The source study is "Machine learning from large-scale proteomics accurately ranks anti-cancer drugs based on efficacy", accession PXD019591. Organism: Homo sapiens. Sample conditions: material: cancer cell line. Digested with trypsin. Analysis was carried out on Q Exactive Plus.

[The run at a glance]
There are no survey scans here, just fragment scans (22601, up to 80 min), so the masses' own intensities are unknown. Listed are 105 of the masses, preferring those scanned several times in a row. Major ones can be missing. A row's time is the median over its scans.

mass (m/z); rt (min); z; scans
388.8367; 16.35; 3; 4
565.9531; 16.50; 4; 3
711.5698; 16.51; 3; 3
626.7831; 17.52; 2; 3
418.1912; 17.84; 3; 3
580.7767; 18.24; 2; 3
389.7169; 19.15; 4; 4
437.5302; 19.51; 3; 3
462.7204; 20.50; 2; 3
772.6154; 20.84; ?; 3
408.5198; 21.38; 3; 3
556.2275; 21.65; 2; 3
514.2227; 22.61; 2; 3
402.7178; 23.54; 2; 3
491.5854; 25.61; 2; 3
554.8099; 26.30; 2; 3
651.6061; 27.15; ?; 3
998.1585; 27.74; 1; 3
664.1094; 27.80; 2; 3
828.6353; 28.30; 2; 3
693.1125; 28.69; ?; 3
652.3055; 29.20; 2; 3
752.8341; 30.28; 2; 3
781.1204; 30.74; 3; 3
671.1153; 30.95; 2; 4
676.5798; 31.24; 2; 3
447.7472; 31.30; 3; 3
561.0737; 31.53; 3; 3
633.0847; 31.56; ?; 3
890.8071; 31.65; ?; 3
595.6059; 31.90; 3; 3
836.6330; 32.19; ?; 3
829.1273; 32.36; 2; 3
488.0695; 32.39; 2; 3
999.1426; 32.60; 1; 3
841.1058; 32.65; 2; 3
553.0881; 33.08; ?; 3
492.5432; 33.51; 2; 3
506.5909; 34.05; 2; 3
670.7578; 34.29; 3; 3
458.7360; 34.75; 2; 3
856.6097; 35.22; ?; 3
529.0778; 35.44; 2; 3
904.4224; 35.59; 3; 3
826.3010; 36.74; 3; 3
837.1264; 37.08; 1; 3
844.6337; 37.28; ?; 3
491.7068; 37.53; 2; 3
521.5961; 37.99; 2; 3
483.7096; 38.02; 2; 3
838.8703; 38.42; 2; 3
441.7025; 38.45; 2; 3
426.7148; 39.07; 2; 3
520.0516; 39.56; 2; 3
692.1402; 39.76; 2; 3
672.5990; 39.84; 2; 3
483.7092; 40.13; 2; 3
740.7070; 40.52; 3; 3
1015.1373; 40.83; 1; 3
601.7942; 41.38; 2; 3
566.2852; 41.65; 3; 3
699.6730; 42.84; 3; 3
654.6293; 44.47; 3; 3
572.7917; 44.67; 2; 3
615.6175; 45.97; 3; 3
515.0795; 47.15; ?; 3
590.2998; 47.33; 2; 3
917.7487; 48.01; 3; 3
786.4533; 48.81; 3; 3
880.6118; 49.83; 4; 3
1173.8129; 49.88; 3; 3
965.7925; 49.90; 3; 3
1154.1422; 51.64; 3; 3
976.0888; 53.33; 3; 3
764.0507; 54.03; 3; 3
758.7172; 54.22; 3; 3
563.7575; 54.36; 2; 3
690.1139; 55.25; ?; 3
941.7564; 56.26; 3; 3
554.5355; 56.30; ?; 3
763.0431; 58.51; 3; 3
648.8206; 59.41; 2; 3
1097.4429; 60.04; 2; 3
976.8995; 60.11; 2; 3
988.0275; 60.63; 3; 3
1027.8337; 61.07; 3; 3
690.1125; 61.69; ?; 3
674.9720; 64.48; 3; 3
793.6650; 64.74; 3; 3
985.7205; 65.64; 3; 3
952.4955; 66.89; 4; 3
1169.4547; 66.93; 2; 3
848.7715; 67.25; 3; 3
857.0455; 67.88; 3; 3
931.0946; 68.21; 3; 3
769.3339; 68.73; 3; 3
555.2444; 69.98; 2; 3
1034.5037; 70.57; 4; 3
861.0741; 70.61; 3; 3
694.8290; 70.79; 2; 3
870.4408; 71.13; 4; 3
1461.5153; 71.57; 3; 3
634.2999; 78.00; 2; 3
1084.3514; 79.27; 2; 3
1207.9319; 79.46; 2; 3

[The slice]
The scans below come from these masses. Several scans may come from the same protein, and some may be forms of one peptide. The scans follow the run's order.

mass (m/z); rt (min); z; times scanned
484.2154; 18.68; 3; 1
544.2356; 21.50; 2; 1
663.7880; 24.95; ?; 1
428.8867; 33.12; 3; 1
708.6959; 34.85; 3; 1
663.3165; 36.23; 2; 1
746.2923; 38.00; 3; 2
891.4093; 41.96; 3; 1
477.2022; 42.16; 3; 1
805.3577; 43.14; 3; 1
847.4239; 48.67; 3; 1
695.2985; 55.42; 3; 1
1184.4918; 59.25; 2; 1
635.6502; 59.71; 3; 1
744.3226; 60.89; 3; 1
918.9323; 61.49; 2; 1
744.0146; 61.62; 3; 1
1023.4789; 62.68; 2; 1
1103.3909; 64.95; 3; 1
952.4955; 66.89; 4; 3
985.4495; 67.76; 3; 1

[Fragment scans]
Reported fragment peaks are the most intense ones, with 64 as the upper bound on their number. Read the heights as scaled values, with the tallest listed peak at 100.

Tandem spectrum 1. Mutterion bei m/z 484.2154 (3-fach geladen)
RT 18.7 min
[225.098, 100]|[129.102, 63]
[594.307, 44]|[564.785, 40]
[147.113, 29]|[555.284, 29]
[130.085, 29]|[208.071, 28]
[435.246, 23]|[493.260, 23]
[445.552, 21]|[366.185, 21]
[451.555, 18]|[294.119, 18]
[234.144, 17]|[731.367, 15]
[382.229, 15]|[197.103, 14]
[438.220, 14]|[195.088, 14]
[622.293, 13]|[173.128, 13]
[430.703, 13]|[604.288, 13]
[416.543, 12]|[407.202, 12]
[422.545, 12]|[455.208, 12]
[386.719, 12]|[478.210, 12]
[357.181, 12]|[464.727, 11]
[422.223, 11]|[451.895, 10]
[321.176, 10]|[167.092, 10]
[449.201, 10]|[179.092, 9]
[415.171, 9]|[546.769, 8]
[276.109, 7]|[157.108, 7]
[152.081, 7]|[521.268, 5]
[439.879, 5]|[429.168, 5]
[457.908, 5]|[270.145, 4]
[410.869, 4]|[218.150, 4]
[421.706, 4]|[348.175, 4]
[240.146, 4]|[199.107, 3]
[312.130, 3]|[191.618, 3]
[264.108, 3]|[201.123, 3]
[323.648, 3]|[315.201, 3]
What each peak is: y1+ at 147.113 | y2+ at 234.144 | y3+ at 321.176 | y4+ at 422.223 | y5+ at 493.260 | y6+ at 594.307 | y7+ at 731.367 | y7++ at 366.185 | b2+ at 225.098 | b3+ at 312.130 | b7++ at 429.168 | y1-H2O+ at 129.102 | y1-NH3+ at 130.085 | y7-H2O++ at 357.181 | y8-NH3++ at 421.706 | y9-H3PO4++ at 464.727 | y10-H3PO4++ at 521.268 | y11-H3PO4++ at 564.785 | b3-H2O+ at 294.119 | b4-H2O+ at 407.202 | b6-H3PO4+ at 622.293 | b8-H3PO4++ at 430.703 | a2+ at 197.103 | prec-H3PO4+++ at 451.555 | prec-H2O+++ at 478.210 | SL-CO internal at 173.128 | SL internal at 201.123
Leading candidate: SHSLS[+79.9663]QHTATSSK (0.98)

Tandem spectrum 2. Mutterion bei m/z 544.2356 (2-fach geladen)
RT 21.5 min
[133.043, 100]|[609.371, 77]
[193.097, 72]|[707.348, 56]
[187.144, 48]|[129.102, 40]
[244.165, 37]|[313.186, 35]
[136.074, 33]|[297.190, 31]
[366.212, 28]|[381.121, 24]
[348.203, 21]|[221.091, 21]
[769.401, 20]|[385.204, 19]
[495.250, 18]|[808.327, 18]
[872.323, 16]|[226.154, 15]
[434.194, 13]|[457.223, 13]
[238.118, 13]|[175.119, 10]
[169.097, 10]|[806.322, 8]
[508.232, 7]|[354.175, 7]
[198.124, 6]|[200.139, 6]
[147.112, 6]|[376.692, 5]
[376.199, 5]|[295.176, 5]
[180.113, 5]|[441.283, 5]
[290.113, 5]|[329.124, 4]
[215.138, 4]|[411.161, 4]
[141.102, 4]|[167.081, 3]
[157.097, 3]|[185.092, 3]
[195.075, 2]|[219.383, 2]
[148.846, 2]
What each peak is: y1+ at 147.112 | y2+ at 244.165 | y3+ at 411.161 | y6+ at 707.348 | y6++ at 354.175 | y7++ at 434.194 | b2+ at 221.091 | b3+ at 381.121 | y1-H2O+ at 129.102 | y2-H2O+ at 226.154 | y3-H3PO4+ at 313.186 | y4-H3PO4+ at 441.283 | y6-H3PO4+ at 609.371 | y7-H3PO4+ at 769.401 | y7-H3PO4++ at 385.204 | a2+ at 193.097 | prec-H3PO4++ at 495.250 | PA-CO internal at 141.102 | PA internal at 169.097 | AK internal at 200.139 | PAK internal at 297.190 | C[+57.0215]PAK internal at 457.223 | immonium C(cam) at 133.043 | immonium Y at 136.074
Leading candidate: GYC[+57.0215]PAKS[+79.9663]PK (0.99)

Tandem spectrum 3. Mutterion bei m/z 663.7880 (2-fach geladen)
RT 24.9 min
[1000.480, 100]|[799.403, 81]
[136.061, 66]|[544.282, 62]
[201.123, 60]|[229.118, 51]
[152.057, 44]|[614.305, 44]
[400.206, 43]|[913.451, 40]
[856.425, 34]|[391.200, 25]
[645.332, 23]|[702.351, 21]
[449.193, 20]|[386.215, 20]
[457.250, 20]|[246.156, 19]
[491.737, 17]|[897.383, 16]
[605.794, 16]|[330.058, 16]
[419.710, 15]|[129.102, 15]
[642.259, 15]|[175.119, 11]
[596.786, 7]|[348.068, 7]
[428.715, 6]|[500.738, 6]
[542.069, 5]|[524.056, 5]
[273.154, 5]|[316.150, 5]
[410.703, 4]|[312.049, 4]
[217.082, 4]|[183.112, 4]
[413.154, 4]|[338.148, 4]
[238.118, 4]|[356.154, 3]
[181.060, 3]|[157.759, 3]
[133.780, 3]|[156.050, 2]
What each peak is: y1+ at 175.119 | y2+ at 246.156 | y3+ at 413.154 | y6+ at 642.259 | y9+ at 897.383 | y9++ at 449.193 | b2+ at 229.118 | b3+ at 316.150 | y4-H3PO4+ at 386.215 | y5-H3PO4+ at 457.250 | y6-H3PO4+ at 544.282 | y7-H3PO4+ at 645.332 | y8-H3PO4+ at 702.351 | y9-H3PO4+ at 799.403 | y9-H3PO4++ at 400.206 | y10-H3PO4+ at 856.425 | y10-H3PO4++ at 428.715 | y11-H3PO4+ at 913.451 | y12-H3PO4+ at 1000.480 | y12-H3PO4++ at 500.738 | a2+ at 201.123 | ES internal at 217.082
Leading candidate: VESGGPGTSAAS[+79.9663]AR (0.99)

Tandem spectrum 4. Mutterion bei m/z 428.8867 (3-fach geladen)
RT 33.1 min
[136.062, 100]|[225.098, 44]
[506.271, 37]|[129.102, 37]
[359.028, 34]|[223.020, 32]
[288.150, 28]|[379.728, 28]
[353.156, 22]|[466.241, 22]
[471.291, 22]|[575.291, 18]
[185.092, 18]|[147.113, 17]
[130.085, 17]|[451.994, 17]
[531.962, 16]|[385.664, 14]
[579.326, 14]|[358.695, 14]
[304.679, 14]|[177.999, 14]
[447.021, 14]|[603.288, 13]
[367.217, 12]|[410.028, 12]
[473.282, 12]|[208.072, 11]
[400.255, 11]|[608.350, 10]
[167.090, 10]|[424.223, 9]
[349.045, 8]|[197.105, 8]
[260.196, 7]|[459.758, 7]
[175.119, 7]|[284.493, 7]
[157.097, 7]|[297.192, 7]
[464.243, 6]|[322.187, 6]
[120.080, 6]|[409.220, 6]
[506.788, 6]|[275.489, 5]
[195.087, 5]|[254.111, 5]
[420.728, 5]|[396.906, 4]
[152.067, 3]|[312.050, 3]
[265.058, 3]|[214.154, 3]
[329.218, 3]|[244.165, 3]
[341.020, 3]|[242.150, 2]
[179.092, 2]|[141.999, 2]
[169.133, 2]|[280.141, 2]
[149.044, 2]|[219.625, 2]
What each peak is: y1+ at 147.113 | y2+ at 260.196 | b2+ at 225.098 | b3+ at 353.156 | b4+ at 466.241 | b5+ at 579.326 | b6++ at 358.695 | y1-H2O+ at 129.102 | y1-NH3+ at 130.085 | y3-H3PO4+ at 329.218 | y4-H3PO4+ at 400.255 | y5-H3PO4+ at 471.291 | y6-H3PO4+ at 608.350 | y6-H3PO4++ at 304.679 | b8-H2O++ at 420.728 | b9-H3PO4++ at 464.243 | a2+ at 197.105 | HAA internal at 280.141 | IHA internal at 322.187
Leading candidate: SHQLIHAAS[+79.9663]LK (0.99)

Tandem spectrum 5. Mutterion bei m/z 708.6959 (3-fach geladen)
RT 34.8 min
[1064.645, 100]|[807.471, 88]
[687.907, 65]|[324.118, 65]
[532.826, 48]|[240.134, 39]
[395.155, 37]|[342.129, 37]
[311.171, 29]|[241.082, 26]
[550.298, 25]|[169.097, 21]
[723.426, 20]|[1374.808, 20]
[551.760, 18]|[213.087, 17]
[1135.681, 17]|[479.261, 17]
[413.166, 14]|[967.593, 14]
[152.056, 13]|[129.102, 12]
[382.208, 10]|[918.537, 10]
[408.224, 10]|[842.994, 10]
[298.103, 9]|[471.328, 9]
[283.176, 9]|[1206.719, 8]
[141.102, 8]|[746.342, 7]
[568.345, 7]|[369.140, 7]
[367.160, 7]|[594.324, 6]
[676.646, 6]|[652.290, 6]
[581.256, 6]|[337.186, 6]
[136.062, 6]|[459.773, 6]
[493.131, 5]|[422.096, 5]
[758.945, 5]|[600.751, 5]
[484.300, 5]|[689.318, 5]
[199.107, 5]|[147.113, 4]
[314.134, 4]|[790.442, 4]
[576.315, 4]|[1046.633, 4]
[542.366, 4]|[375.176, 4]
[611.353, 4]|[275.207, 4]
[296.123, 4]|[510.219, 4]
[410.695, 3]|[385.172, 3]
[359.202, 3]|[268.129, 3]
What each peak is: y1+ at 147.113 | y2+ at 275.207 | y4+ at 471.328 | y5+ at 542.366 | y9+ at 967.593 | y9++ at 484.300 | y10+ at 1064.645 | y10++ at 532.826 | y11+ at 1135.681 | y11++ at 568.345 | y12+ at 1206.719 | y14+ at 1374.808 | y14++ at 687.907 | y15++ at 723.426 | y16++ at 758.945 | y17++ at 807.471 | y18++ at 842.994 | y1-H2O+ at 129.102 | y10-H2O+ at 1046.633 | b2-H3PO4+ at 241.082 | b3-H3PO4+ at 342.129 | b3-H2O+ at 422.096 | b4-H3PO4+ at 413.166 | b4-H2O+ at 493.131 | b5-H3PO4+ at 510.219 | b6-H3PO4+ at 581.256 | b7-H3PO4+ at 652.290 | AP-CO internal at 141.102 | AP internal at 169.097 | APA internal at 240.134 | APAA internal at 311.171 | PAAP internal at 337.186 | PAAPA internal at 408.224 | PAAPAA internal at 479.261 | PPAEKA internal at 594.324
Leading candidate: [+42.0106]-S[+79.9663]ETAPAAPAAAPPAEKAPVKK (0.98)

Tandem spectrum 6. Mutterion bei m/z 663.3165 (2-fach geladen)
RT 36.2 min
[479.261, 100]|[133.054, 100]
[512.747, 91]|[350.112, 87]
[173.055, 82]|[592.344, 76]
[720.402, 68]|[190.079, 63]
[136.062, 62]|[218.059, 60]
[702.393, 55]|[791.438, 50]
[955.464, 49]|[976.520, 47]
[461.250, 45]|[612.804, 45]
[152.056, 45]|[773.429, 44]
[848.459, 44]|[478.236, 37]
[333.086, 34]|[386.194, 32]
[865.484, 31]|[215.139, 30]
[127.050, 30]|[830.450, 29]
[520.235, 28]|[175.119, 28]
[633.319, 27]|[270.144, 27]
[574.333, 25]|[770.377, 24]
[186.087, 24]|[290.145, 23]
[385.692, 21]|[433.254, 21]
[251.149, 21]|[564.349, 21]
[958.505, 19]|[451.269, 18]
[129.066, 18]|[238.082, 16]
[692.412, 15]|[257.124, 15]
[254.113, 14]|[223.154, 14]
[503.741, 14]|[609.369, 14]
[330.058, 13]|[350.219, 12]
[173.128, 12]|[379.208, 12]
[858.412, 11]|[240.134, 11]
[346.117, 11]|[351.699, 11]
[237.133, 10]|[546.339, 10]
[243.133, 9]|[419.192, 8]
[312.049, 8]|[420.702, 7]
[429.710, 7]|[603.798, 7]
What each peak is: none
Leading candidate: none found

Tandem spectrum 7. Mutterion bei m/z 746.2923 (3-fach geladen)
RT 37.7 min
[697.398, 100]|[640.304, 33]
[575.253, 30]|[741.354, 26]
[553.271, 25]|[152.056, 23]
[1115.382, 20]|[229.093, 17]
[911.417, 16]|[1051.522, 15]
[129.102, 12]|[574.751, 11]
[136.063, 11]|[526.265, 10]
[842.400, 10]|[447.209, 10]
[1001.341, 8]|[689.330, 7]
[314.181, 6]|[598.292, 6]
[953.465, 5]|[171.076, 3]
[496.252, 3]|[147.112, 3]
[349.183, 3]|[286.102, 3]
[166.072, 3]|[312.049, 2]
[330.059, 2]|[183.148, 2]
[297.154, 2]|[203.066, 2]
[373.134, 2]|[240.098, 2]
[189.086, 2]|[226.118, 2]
What each peak is: y3+ at 349.183 | y4+ at 496.252 | y5+ at 553.271 | y6+ at 640.304 | y7+ at 741.354 | y8+ at 842.400 | b2+ at 203.066 | b9+ at 1001.341 | b10+ at 1115.382 | y9-H3PO4+ at 911.417 | b3-H2O+ at 286.102 | b4-H2O+ at 373.134
Leading candidate: DSTSQHDDDNIS[+79.9663]TTSGFSSR (0.98)

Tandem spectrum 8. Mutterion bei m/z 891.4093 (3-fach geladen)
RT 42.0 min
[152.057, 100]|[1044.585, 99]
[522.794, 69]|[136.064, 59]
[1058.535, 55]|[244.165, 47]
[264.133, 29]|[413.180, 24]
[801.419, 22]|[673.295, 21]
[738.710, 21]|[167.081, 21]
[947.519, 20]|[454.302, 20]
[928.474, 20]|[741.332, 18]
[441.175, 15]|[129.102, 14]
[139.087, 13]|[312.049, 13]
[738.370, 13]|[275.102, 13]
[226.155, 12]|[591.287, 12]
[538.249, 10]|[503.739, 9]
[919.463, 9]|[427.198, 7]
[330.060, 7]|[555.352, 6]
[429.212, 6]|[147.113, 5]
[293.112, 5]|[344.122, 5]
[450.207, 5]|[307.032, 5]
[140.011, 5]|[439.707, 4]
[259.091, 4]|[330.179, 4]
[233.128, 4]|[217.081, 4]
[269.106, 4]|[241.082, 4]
What each peak is: y1+ at 147.113 | y2+ at 244.165 | y4+ at 454.302 | y5+ at 555.352 | y9+ at 947.519 | y10+ at 1044.585 | y10++ at 522.794 | y17++ at 928.474 | y19++ at 1058.535 | y20+++ at 738.370 | b2+ at 293.112 | y1-H2O+ at 129.102 | y2-H2O+ at 226.155 | y17-H2O++ at 919.463 | b2-H2O+ at 275.102 | PPYA internal at 429.212 | PSHQ internal at 450.207 | PPSHAT internal at 591.287 | PSHQQY internal at 741.332 | y20+++ M+1 at 738.710
Leading candidate: EYS[+79.9663]PPYAPSHQQYPPSHATPLPK (0.90)

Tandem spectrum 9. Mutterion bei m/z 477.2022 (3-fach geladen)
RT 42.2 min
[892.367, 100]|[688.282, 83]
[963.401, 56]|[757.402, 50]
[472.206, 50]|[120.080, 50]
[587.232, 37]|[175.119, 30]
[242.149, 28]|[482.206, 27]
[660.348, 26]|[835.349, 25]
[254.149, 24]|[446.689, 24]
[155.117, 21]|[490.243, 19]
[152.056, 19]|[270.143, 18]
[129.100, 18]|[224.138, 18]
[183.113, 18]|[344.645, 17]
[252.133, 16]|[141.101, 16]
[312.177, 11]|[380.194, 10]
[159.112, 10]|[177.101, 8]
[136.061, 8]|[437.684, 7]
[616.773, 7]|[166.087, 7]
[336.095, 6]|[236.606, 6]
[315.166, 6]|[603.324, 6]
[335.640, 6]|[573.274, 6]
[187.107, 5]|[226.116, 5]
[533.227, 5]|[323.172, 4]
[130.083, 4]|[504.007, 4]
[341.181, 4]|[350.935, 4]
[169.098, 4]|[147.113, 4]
What each peak is: y1+ at 175.119 | y2+ at 312.177 | y3+ at 472.206 | y3++ at 236.606 | y4+ at 587.232 | y5+ at 688.282 | y5++ at 344.645 | y6+ at 835.349 | y7+ at 892.367 | y7++ at 446.689 | y8+ at 963.401 | y8++ at 482.206 | b2+ at 187.107 | y5-H2O++ at 335.640 | y7-H2O++ at 437.684 | y11-H3PO4++ at 616.773 | b2-H2O+ at 169.098 | b3-H2O+ at 336.095 | a2+ at 159.112 | LAG internal at 242.149 | immonium F at 120.080
Leading candidate: VSS[+79.9663]LAGFTDC[+57.0215]HR (0.65); VS[+79.9663]SLAGFTDC[+57.0215]HR (0.35)

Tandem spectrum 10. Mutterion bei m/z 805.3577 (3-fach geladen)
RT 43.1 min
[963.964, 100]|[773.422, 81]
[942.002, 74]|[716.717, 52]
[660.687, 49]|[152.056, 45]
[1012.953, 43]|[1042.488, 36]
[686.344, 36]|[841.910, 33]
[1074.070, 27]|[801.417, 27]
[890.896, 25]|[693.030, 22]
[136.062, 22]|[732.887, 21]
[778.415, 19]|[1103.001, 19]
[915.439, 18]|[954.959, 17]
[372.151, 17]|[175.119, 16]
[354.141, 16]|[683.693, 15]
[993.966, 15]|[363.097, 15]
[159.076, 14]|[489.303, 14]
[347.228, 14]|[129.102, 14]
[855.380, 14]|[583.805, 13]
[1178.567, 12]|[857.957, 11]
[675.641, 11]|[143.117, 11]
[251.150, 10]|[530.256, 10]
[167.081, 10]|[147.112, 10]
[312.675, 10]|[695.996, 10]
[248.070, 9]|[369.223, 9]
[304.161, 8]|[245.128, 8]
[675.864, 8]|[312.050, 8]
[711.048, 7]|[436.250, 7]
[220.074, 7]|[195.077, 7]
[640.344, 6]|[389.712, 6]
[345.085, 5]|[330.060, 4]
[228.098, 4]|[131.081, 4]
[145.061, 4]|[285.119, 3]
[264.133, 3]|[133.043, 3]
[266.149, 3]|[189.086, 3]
What each peak is: y1+ at 147.112 | y3+ at 347.228 | y5+ at 489.303 | y13++ at 686.344 | y16++ at 855.380 | y17++ at 890.896 | y19++ at 1012.953 | b2+ at 159.076 | y1-H2O+ at 129.102 | y17-H3PO4++ at 841.910 | y18-H3PO4++ at 915.439 | y19-H3PO4++ at 963.964 | b3-H2O+ at 228.098 | b4-H2O+ at 285.119 | b5-H2O+ at 372.151 | a2+ at 131.081
Leading candidate: TGSGSPFAGNS[+79.9663]PAREGEQDAASLK (0.90)

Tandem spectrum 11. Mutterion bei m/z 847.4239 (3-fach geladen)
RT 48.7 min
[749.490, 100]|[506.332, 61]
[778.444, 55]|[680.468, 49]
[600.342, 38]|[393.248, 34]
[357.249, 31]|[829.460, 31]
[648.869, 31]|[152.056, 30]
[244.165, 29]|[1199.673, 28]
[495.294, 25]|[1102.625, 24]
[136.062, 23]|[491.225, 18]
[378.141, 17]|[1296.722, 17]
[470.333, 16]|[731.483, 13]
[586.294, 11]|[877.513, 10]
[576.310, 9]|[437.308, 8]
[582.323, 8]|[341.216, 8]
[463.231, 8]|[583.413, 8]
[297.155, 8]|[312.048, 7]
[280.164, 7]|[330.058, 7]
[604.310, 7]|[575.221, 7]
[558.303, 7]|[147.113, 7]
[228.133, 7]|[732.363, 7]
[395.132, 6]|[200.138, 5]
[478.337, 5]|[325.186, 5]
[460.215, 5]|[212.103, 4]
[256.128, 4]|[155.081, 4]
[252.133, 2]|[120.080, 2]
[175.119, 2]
What each peak is: y1+ at 147.113 | y2+ at 244.165 | y3+ at 341.216 | y5+ at 495.294 | y6+ at 582.323 | y8+ at 778.444 | y9+ at 877.513 | y11+ at 1102.625 | y12+ at 1199.673 | y12++ at 600.342 | y13+ at 1296.722 | y13++ at 648.869 | b2+ at 228.133 | b3+ at 395.132 | b3-H3PO4+ at 297.155 | b5-H2O+ at 575.221 | a2+ at 200.138 | GPP internal at 252.133 | PAS internal at 256.128 | PQV internal at 325.186 | LS[+79.9663]P internal at 378.141
Leading candidate: NLS[+79.9663]PTPASPNQGPPPQVPVSPGPPK (0.98)

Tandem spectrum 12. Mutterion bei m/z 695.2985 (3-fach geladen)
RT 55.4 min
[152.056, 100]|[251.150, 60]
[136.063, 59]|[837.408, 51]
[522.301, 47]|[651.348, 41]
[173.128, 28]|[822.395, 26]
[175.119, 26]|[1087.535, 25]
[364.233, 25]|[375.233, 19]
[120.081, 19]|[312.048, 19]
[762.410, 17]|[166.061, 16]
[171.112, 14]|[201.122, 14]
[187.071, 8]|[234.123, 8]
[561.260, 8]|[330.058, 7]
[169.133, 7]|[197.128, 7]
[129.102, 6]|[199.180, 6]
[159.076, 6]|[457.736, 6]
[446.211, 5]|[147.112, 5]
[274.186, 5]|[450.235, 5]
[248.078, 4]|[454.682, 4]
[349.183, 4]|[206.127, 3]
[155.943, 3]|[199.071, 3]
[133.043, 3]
What each peak is: y1+ at 175.119 | y2+ at 274.186 | y3+ at 375.233 | y4+ at 522.301 | y5+ at 651.348 | y7+ at 837.408 | b2+ at 251.150 | b3+ at 364.233 | b7+ at 822.395 | EG-CO internal at 159.076 | TV-CO internal at 173.128 | EG internal at 187.071 | TV internal at 201.122 | immonium F at 120.081
Leading candidate: IHLLDDDES[+79.9663]EGEEFTVR (0.99)

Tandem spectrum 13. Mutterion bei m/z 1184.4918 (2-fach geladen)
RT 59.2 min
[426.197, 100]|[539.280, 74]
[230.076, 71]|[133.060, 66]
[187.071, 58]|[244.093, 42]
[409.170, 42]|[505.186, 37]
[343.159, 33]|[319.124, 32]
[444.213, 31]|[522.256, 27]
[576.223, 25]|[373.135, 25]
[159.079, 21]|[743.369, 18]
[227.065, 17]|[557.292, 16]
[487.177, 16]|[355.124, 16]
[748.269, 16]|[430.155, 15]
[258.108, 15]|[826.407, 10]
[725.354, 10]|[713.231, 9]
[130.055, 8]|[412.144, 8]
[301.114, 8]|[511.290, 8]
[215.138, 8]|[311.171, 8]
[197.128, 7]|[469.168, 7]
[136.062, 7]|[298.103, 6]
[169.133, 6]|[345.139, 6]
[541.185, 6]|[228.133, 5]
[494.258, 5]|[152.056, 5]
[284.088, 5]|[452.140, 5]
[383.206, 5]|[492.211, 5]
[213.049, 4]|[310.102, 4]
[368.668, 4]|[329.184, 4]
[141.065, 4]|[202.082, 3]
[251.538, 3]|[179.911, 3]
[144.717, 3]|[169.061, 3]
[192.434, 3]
What each peak is: none
Leading candidate: unassigned

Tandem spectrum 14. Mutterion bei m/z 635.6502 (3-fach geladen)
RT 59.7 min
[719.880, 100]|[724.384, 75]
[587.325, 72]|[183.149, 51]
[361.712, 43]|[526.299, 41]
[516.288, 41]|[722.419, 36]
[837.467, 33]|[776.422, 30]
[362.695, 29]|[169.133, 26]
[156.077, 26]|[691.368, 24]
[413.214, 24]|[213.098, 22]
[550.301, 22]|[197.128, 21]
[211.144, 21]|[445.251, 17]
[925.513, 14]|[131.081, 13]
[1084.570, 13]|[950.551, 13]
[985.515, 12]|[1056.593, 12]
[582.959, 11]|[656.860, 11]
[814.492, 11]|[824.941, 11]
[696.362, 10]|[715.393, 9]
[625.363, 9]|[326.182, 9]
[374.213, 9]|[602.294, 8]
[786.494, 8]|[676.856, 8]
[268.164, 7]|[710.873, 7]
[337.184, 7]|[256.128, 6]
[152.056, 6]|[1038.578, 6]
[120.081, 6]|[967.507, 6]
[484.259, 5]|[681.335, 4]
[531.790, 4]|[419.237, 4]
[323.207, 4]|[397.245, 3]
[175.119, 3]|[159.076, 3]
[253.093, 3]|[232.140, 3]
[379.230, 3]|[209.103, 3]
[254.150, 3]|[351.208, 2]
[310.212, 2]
What each peak is: y1+ at 175.119 | y2+ at 232.140 | y4+ at 374.213 | y5+ at 445.251 | y6+ at 516.288 | y7+ at 587.325 | y8+ at 724.384 | y8++ at 362.695 | y9+ at 837.467 | y9++ at 419.237 | y10+ at 950.551 | y11++ at 526.299 | y14++ at 656.860 | y18+++ at 582.959 | b2+ at 159.076 | b3+ at 256.128 | y15-H3PO4++ at 691.368 | y16-H3PO4++ at 719.880 | y17-H3PO4++ at 776.422 | y18-H3PO4++ at 824.941 | a2+ at 131.081 | PL-CO internal at 183.149 | HA internal at 209.103 | PL internal at 211.144 | PLG internal at 268.164 | immonium F at 120.081
Leading candidate: SAPLGS[+79.9663]GGFTLLHAAAAAGR (0.99)

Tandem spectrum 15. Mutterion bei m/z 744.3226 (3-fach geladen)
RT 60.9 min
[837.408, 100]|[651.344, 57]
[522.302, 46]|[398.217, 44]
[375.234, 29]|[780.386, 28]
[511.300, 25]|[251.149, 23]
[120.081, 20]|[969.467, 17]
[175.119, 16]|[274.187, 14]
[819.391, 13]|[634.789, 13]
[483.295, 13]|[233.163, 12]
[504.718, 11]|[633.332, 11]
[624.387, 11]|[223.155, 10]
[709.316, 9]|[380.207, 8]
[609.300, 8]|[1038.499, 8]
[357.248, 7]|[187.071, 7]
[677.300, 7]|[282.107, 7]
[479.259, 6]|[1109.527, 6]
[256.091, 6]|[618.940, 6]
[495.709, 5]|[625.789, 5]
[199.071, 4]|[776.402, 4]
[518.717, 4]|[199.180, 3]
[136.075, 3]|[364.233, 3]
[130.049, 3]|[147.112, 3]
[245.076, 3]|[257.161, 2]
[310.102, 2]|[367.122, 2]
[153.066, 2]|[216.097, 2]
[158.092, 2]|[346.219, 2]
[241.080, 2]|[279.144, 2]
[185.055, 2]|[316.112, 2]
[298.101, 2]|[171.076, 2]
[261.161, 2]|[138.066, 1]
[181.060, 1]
Compared with scan 12, the neutral mass is about 147.07 Da heavier. Shared peaks include scan 12's y1+, y2+, y3+, y4+, y5+ and y7+. Moved by the same mass: that scan's b2+ to 398.217 (b3+ here), b3+ to 511.300 (b4+ here), b7+ to 969.467 (b8+ here).
What each peak is: y1+ at 175.119 | y2+ at 274.187 | y3+ at 375.234 | y4+ at 522.302 | y5+ at 651.344 | y6+ at 780.386 | y7+ at 837.408 | b2+ at 261.161 | b3+ at 398.217 | b4+ at 511.300 | b5+ at 624.387 | b8+ at 969.467 | y1-NH3+ at 158.092 | y2-NH3+ at 257.161 | y5-H2O+ at 633.332 | y7-H2O+ at 819.391 | b3-H2O+ at 380.207 | b12-H3PO4++ at 677.300 | a2+ at 233.163 | EG internal at 187.071 | IH-CO internal at 223.155 | DE internal at 245.076 | IH internal at 251.149 | EGE-H2O internal at 298.101 | EGE internal at 316.112 | IHL internal at 364.233 | HLLD internal at 479.259 | immonium F at 120.081
Leading candidate: FIHLLDDDES[+79.9663]EGEEFTVR (0.99)

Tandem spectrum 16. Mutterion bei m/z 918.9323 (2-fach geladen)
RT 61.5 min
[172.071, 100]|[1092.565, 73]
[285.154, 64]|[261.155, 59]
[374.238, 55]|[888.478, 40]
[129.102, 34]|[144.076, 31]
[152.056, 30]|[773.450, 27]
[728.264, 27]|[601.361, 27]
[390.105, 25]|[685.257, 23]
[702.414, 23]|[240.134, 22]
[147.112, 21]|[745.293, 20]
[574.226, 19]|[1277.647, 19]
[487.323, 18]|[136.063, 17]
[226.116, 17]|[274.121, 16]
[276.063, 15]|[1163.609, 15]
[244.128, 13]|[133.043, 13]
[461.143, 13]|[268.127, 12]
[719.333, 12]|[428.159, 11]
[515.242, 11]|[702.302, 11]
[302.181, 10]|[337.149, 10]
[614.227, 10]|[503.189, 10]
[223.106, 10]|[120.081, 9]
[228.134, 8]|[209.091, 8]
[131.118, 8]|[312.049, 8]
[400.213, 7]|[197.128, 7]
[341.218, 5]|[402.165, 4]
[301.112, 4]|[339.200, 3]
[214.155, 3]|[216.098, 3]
What each peak is: y1+ at 147.112 | y2+ at 261.155 | y3+ at 374.238 | y4+ at 487.323 | y5+ at 601.361 | y6+ at 702.414 | y7+ at 773.450 | y8+ at 888.478 | y10+ at 1092.565 | y11+ at 1163.609 | y12+ at 1277.647 | b1+ at 172.071 | b2+ at 285.154 | b6+ at 745.293 | y1-H2O+ at 129.102 | y2-NH3+ at 244.128 | b2-NH3+ at 268.127 | b3-NH3+ at 428.159 | b6-NH3+ at 728.264 | a1+ at 144.076 | TN internal at 216.098 | NI internal at 228.134 | LC[+57.0215] internal at 274.121 | C[+57.0215]D internal at 276.063 | DNA internal at 301.112 | NIL internal at 341.218 | C[+57.0215]DN internal at 390.105 | C[+57.0215]DNA internal at 461.143 | LC[+57.0215]DN internal at 503.189 | immonium F at 120.081 | immonium C(cam) at 133.043
Leading candidate: [+43.0058]-QLC[+57.0215]DNAGFDATNILNK (0.80); anything else (0.20)

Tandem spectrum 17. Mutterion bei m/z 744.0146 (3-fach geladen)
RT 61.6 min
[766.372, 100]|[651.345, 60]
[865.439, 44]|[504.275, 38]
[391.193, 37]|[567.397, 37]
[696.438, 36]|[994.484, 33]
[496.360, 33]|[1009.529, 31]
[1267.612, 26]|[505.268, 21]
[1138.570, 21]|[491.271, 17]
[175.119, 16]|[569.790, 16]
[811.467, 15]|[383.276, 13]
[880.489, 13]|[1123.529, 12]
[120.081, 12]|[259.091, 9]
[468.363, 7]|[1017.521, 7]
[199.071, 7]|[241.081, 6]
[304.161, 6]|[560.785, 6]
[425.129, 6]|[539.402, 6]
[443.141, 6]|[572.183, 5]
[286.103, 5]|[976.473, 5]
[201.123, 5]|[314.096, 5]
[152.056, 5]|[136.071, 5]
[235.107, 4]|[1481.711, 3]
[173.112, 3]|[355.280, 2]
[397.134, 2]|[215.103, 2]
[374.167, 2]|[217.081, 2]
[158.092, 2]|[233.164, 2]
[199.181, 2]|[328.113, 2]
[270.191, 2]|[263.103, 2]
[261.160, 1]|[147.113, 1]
What each peak is: y1+ at 175.119 | y2+ at 304.161 | y3+ at 391.193 | y4+ at 504.275 | y5+ at 651.345 | y6+ at 766.372 | y7+ at 865.439 | y8+ at 994.484 | y9+ at 1123.529 | b2+ at 270.191 | b3+ at 383.276 | b4+ at 496.360 | b5+ at 567.397 | b6+ at 696.438 | b7+ at 811.467 | y1-NH3+ at 158.092 | y3-NH3+ at 374.167 | y8-H2O+ at 976.473 | b8-H3PO4+ at 880.489 | b9-H3PO4+ at 1009.529 | b9-H3PO4++ at 505.268 | b10-H3PO4+ at 1138.570 | b10-H3PO4++ at 569.790 | b11-H3PO4+ at 1267.612 | b13-H3PO4+ at 1481.711 | a3+ at 355.280 | a4+ at 468.363 | a5+ at 539.402 | SE-H2O internal at 199.071 | LS internal at 201.123 | VD internal at 215.103 | SE internal at 217.081 | FL-CO internal at 233.164 | DF-CO internal at 235.107 | EE-H2O internal at 241.081 | EE internal at 259.091 | FL internal at 261.160 | DF internal at 263.103 | immonium F at 120.081
Leading candidate: RLLLAEDS[+79.9663]EEEVDFLSER (0.99)

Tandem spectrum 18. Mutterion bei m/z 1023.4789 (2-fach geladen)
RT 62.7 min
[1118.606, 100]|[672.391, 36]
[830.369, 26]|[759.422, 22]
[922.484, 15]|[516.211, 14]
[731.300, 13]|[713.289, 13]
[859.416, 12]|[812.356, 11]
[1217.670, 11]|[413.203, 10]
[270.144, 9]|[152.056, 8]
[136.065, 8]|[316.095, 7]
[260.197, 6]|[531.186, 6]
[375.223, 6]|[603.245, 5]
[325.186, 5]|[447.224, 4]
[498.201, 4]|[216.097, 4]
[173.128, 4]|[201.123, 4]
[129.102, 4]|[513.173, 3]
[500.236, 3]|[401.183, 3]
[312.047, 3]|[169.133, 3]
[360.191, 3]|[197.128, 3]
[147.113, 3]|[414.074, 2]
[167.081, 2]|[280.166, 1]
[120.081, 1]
What each peak is: y1+ at 147.113 | y2+ at 260.197 | y3+ at 375.223 | y6+ at 672.391 | y7+ at 759.422 | y8+ at 922.484 | y10+ at 1118.606 | y11+ at 1217.670 | b2+ at 201.123 | y1-H2O+ at 129.102 | b3-H3PO4+ at 270.144 | b4-H3PO4+ at 401.183 | b5-H3PO4+ at 516.211 | b6-H3PO4+ at 603.245 | b7-H3PO4+ at 731.300 | b8-H3PO4+ at 830.369 | a2+ at 173.128 | VP-CO internal at 169.133 | VP internal at 197.128 | SQ internal at 216.097 | QVP internal at 325.186 | PVY internal at 360.191 | PSID internal at 413.203 | S[+79.9663]MD internal at 414.074 | PVYS internal at 447.224
Leading candidate: SLS[+79.9663]MDSQVPVYSPSIDLK (0.80); SLSMDS[+79.9663]QVPVYSPSIDLK (0.15); S[+79.9663]LSMDSQVPVYSPSIDLK (0.05)

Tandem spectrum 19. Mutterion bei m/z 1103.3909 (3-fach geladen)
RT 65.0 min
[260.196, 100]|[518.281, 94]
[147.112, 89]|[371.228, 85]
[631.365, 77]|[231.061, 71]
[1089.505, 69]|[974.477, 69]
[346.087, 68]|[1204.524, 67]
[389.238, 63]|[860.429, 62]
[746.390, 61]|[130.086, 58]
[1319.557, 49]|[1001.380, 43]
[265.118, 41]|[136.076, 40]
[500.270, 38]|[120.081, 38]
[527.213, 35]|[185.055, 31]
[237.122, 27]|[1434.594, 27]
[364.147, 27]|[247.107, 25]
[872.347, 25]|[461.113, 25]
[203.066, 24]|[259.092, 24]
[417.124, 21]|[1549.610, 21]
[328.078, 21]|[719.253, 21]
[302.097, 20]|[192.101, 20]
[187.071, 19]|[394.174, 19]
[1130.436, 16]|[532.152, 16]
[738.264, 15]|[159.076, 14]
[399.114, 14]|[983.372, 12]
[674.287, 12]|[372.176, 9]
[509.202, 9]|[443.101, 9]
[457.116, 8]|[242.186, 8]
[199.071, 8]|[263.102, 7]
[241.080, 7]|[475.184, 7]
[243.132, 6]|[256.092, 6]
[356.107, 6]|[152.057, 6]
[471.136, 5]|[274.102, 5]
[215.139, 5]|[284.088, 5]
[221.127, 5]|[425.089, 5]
What each peak is: y1+ at 147.112 | y2+ at 260.196 | y3+ at 389.238 | y4+ at 518.281 | y5+ at 631.365 | y6+ at 746.390 | y7+ at 860.429 | y8+ at 974.477 | y9+ at 1089.505 | y10+ at 1204.524 | y11+ at 1319.557 | y12+ at 1434.594 | y13+ at 1549.610 | y17++ at 983.372 | b2+ at 265.118 | b4+ at 527.213 | b5+ at 674.287 | y1-NH3+ at 130.086 | y2-H2O+ at 242.186 | y3-H2O+ at 371.228 | y4-H2O+ at 500.270 | b2-H2O+ at 247.107 | b3-H2O+ at 394.174 | b4-H2O+ at 509.202 | b7-H3PO4+ at 872.347 | b8-H3PO4+ at 1001.380 | b9-H3PO4+ at 1130.436 | a2+ at 237.122 | DA-CO internal at 159.076 | DA internal at 187.071 | DD-CO internal at 203.066 | LE-CO internal at 215.139 | DD internal at 231.061 | EE-H2O internal at 241.080 | LE internal at 243.132 | EE internal at 259.092 | FD internal at 263.102 | DDA internal at 302.097 | DDD internal at 346.087 | TFD internal at 364.147 | LEE internal at 372.176 | DDDA internal at 417.124 | DDDD internal at 461.113 | immonium F at 120.081 | immonium Y at 136.076
Leading candidate: YTFDFS[+79.9663]EEEDDDADDDDDDNNDLEELK (0.99)

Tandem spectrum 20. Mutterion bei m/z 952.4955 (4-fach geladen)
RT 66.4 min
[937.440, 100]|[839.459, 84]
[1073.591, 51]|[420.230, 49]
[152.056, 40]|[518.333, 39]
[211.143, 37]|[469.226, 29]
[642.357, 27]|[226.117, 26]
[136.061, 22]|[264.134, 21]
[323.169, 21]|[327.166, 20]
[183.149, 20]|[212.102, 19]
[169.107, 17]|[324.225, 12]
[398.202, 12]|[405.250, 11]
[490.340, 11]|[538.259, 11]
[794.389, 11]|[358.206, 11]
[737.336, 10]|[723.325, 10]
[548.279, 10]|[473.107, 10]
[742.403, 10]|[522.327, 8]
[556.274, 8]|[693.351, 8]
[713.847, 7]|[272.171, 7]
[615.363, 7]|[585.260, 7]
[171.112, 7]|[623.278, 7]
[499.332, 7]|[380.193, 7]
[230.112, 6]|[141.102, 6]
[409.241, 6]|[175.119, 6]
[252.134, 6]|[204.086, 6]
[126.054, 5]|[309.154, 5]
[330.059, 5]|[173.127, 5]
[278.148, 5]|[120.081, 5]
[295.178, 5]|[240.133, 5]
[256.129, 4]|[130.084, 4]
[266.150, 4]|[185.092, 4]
What each peak is: y5+ at 585.260 | y9+ at 937.440 | y9++ at 469.226 | b3+ at 256.129 | b4+ at 327.166 | b6+ at 556.274 | b11+ at 1073.591 | y1-NH3+ at 130.084 | y8-H3PO4+ at 742.403 | y9-H3PO4+ at 839.459 | y9-H3PO4++ at 420.230 | b4-H2O+ at 309.154 | b6-H2O+ at 538.259 | PL-CO internal at 183.149 | SP internal at 185.092 | PL internal at 211.143 | GGP internal at 212.102 | QP internal at 226.117 | TQ internal at 230.112 | PAP internal at 266.150 | QPP internal at 323.169 | PLL internal at 324.225 | PATQ internal at 398.202 | PPPL internal at 405.250 | PPPLL internal at 518.333 | PTPLL internal at 522.327
Leading candidate: ASPATQPPPLLPPSATGPDATVGGPAPTPLLPPSATAS[+79.9663]VK (0.40); ASPATQPPPLLPPSATGPDATVGGPAPTPLLPPSAT[+79.9663]ASVK (0.15); anything else (0.45)

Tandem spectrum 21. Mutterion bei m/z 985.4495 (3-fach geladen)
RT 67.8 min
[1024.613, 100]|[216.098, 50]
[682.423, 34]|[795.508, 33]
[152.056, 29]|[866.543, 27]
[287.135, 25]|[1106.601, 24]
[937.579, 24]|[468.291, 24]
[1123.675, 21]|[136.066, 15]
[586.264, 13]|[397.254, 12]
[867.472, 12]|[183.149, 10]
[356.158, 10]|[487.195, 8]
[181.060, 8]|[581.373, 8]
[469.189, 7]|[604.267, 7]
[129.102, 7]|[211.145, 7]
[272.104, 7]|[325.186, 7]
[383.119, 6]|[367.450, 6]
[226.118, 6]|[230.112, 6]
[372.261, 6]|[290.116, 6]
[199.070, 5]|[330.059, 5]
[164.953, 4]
What each peak is: y3+ at 397.254 | y4+ at 468.291 | y5+ at 581.373 | y6+ at 682.423 | y7+ at 795.508 | y8+ at 866.543 | y9+ at 937.579 | y10+ at 1024.613 | y11+ at 1123.675 | b2+ at 216.098 | b3+ at 287.135 | y1-H2O+ at 129.102 | b2-NH3+ at 199.070 | b4-H2O+ at 356.158 | b5-H2O+ at 487.195 | b6-H2O+ at 586.264 | SAA internal at 230.112 | ASM-H2O internal at 272.104 | ASM internal at 290.116
Leading candidate: SQASMVINS[+79.9663]DTDDEEEVSAALTLAHLK (0.45); SQASMVINSDT[+79.9663]DDEEEVSAALTLAHLK (0.25); SQAS[+79.9663]MVINSDTDDEEEVSAALTLAHLK (0.20)

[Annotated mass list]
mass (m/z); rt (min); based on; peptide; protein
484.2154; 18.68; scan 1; SHSLS[+79.9663]QHTATSSK; NUP153
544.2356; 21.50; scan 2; GYC[+57.0215]PAKS[+79.9663]PK; AFF1
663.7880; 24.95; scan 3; VESGGPGTSAAS[+79.9663]AR; MMTAG2
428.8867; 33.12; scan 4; SHQLIHAAS[+79.9663]LK; ZC3HAV1L
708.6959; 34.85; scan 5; [+42.0106]-S[+79.9663]ETAPAAPAAAPPAEKAPVKK; H1-2
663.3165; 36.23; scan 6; unknown; -
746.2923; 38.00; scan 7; DSTSQHDDDNIS[+79.9663]TTSGFSSR; NUP153
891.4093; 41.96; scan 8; EYS[+79.9663]PPYAPSHQQYPPSHATPLPK; ZC3H4
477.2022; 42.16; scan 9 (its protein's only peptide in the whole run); VSS[+79.9663]LAGFTDC[+57.0215]HR (site uncertain); TRPM7 (rests on one peptide)
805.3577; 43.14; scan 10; TGSGSPFAGNS[+79.9663]PAREGEQDAASLK; ZC3H4
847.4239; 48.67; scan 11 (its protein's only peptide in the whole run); NLS[+79.9663]PTPASPNQGPPPQVPVSPGPPK; LNPK (rests on one peptide)
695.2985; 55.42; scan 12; IHLLDDDES[+79.9663]EGEEFTVR; RBPJ
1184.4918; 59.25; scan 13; unknown; -
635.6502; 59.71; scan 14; SAPLGS[+79.9663]GGFTLLHAAAAAGR; ANKZF1
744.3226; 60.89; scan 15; FIHLLDDDES[+79.9663]EGEEFTVR; RBPJ
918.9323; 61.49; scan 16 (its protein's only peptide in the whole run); [+43.0058]-QLC[+57.0215]DNAGFDATNILNK (uncertain); CCT7, if the peptide is right (rests on one peptide)
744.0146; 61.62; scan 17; RLLLAEDS[+79.9663]EEEVDFLSER; MDC1
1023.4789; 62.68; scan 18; SLS[+79.9663]MDSQVPVYSPSIDLK (site uncertain); ZBTB21
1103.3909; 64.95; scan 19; YTFDFS[+79.9663]EEEDDDADDDDDDNNDLEELK; TOP2B
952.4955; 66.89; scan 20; ASPATQPPPLLPPSATGPDATVGGPAPTPLLPPSATAS[+79.9663]VK (only a guess); KHDRBS1, if the peptide is right
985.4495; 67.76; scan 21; SQASMVINS[+79.9663]DTDDEEEVSAALTLAHLK (site uncertain); MDC1

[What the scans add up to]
- Scans 1 and 7: 2 peptides of Nuclear pore complex protein Nup153 (NUP153, P49790). These scans cover residues 171-190 and 215-227 of its 1475 residues.
- Scans 8 and 10: 2 peptides of Zinc finger CCCH domain-containing protein 4 (ZC3H4, Q9UPT8). These scans cover residues 157-179 and 1265-1288 of its 1303 residues.
- Scans 12 and 15: 2 peptides of Recombining binding protein suppressor of hairless (RBPJ, Q06330). These scans cover residues 221-238 of its 500 residues.
- Scans 17 and 21: 2 peptides of Mediator of DNA damage checkpoint protein 1 (MDC1, Q14676). These scans cover residues 161-178 and 394-420 of its 2089 residues.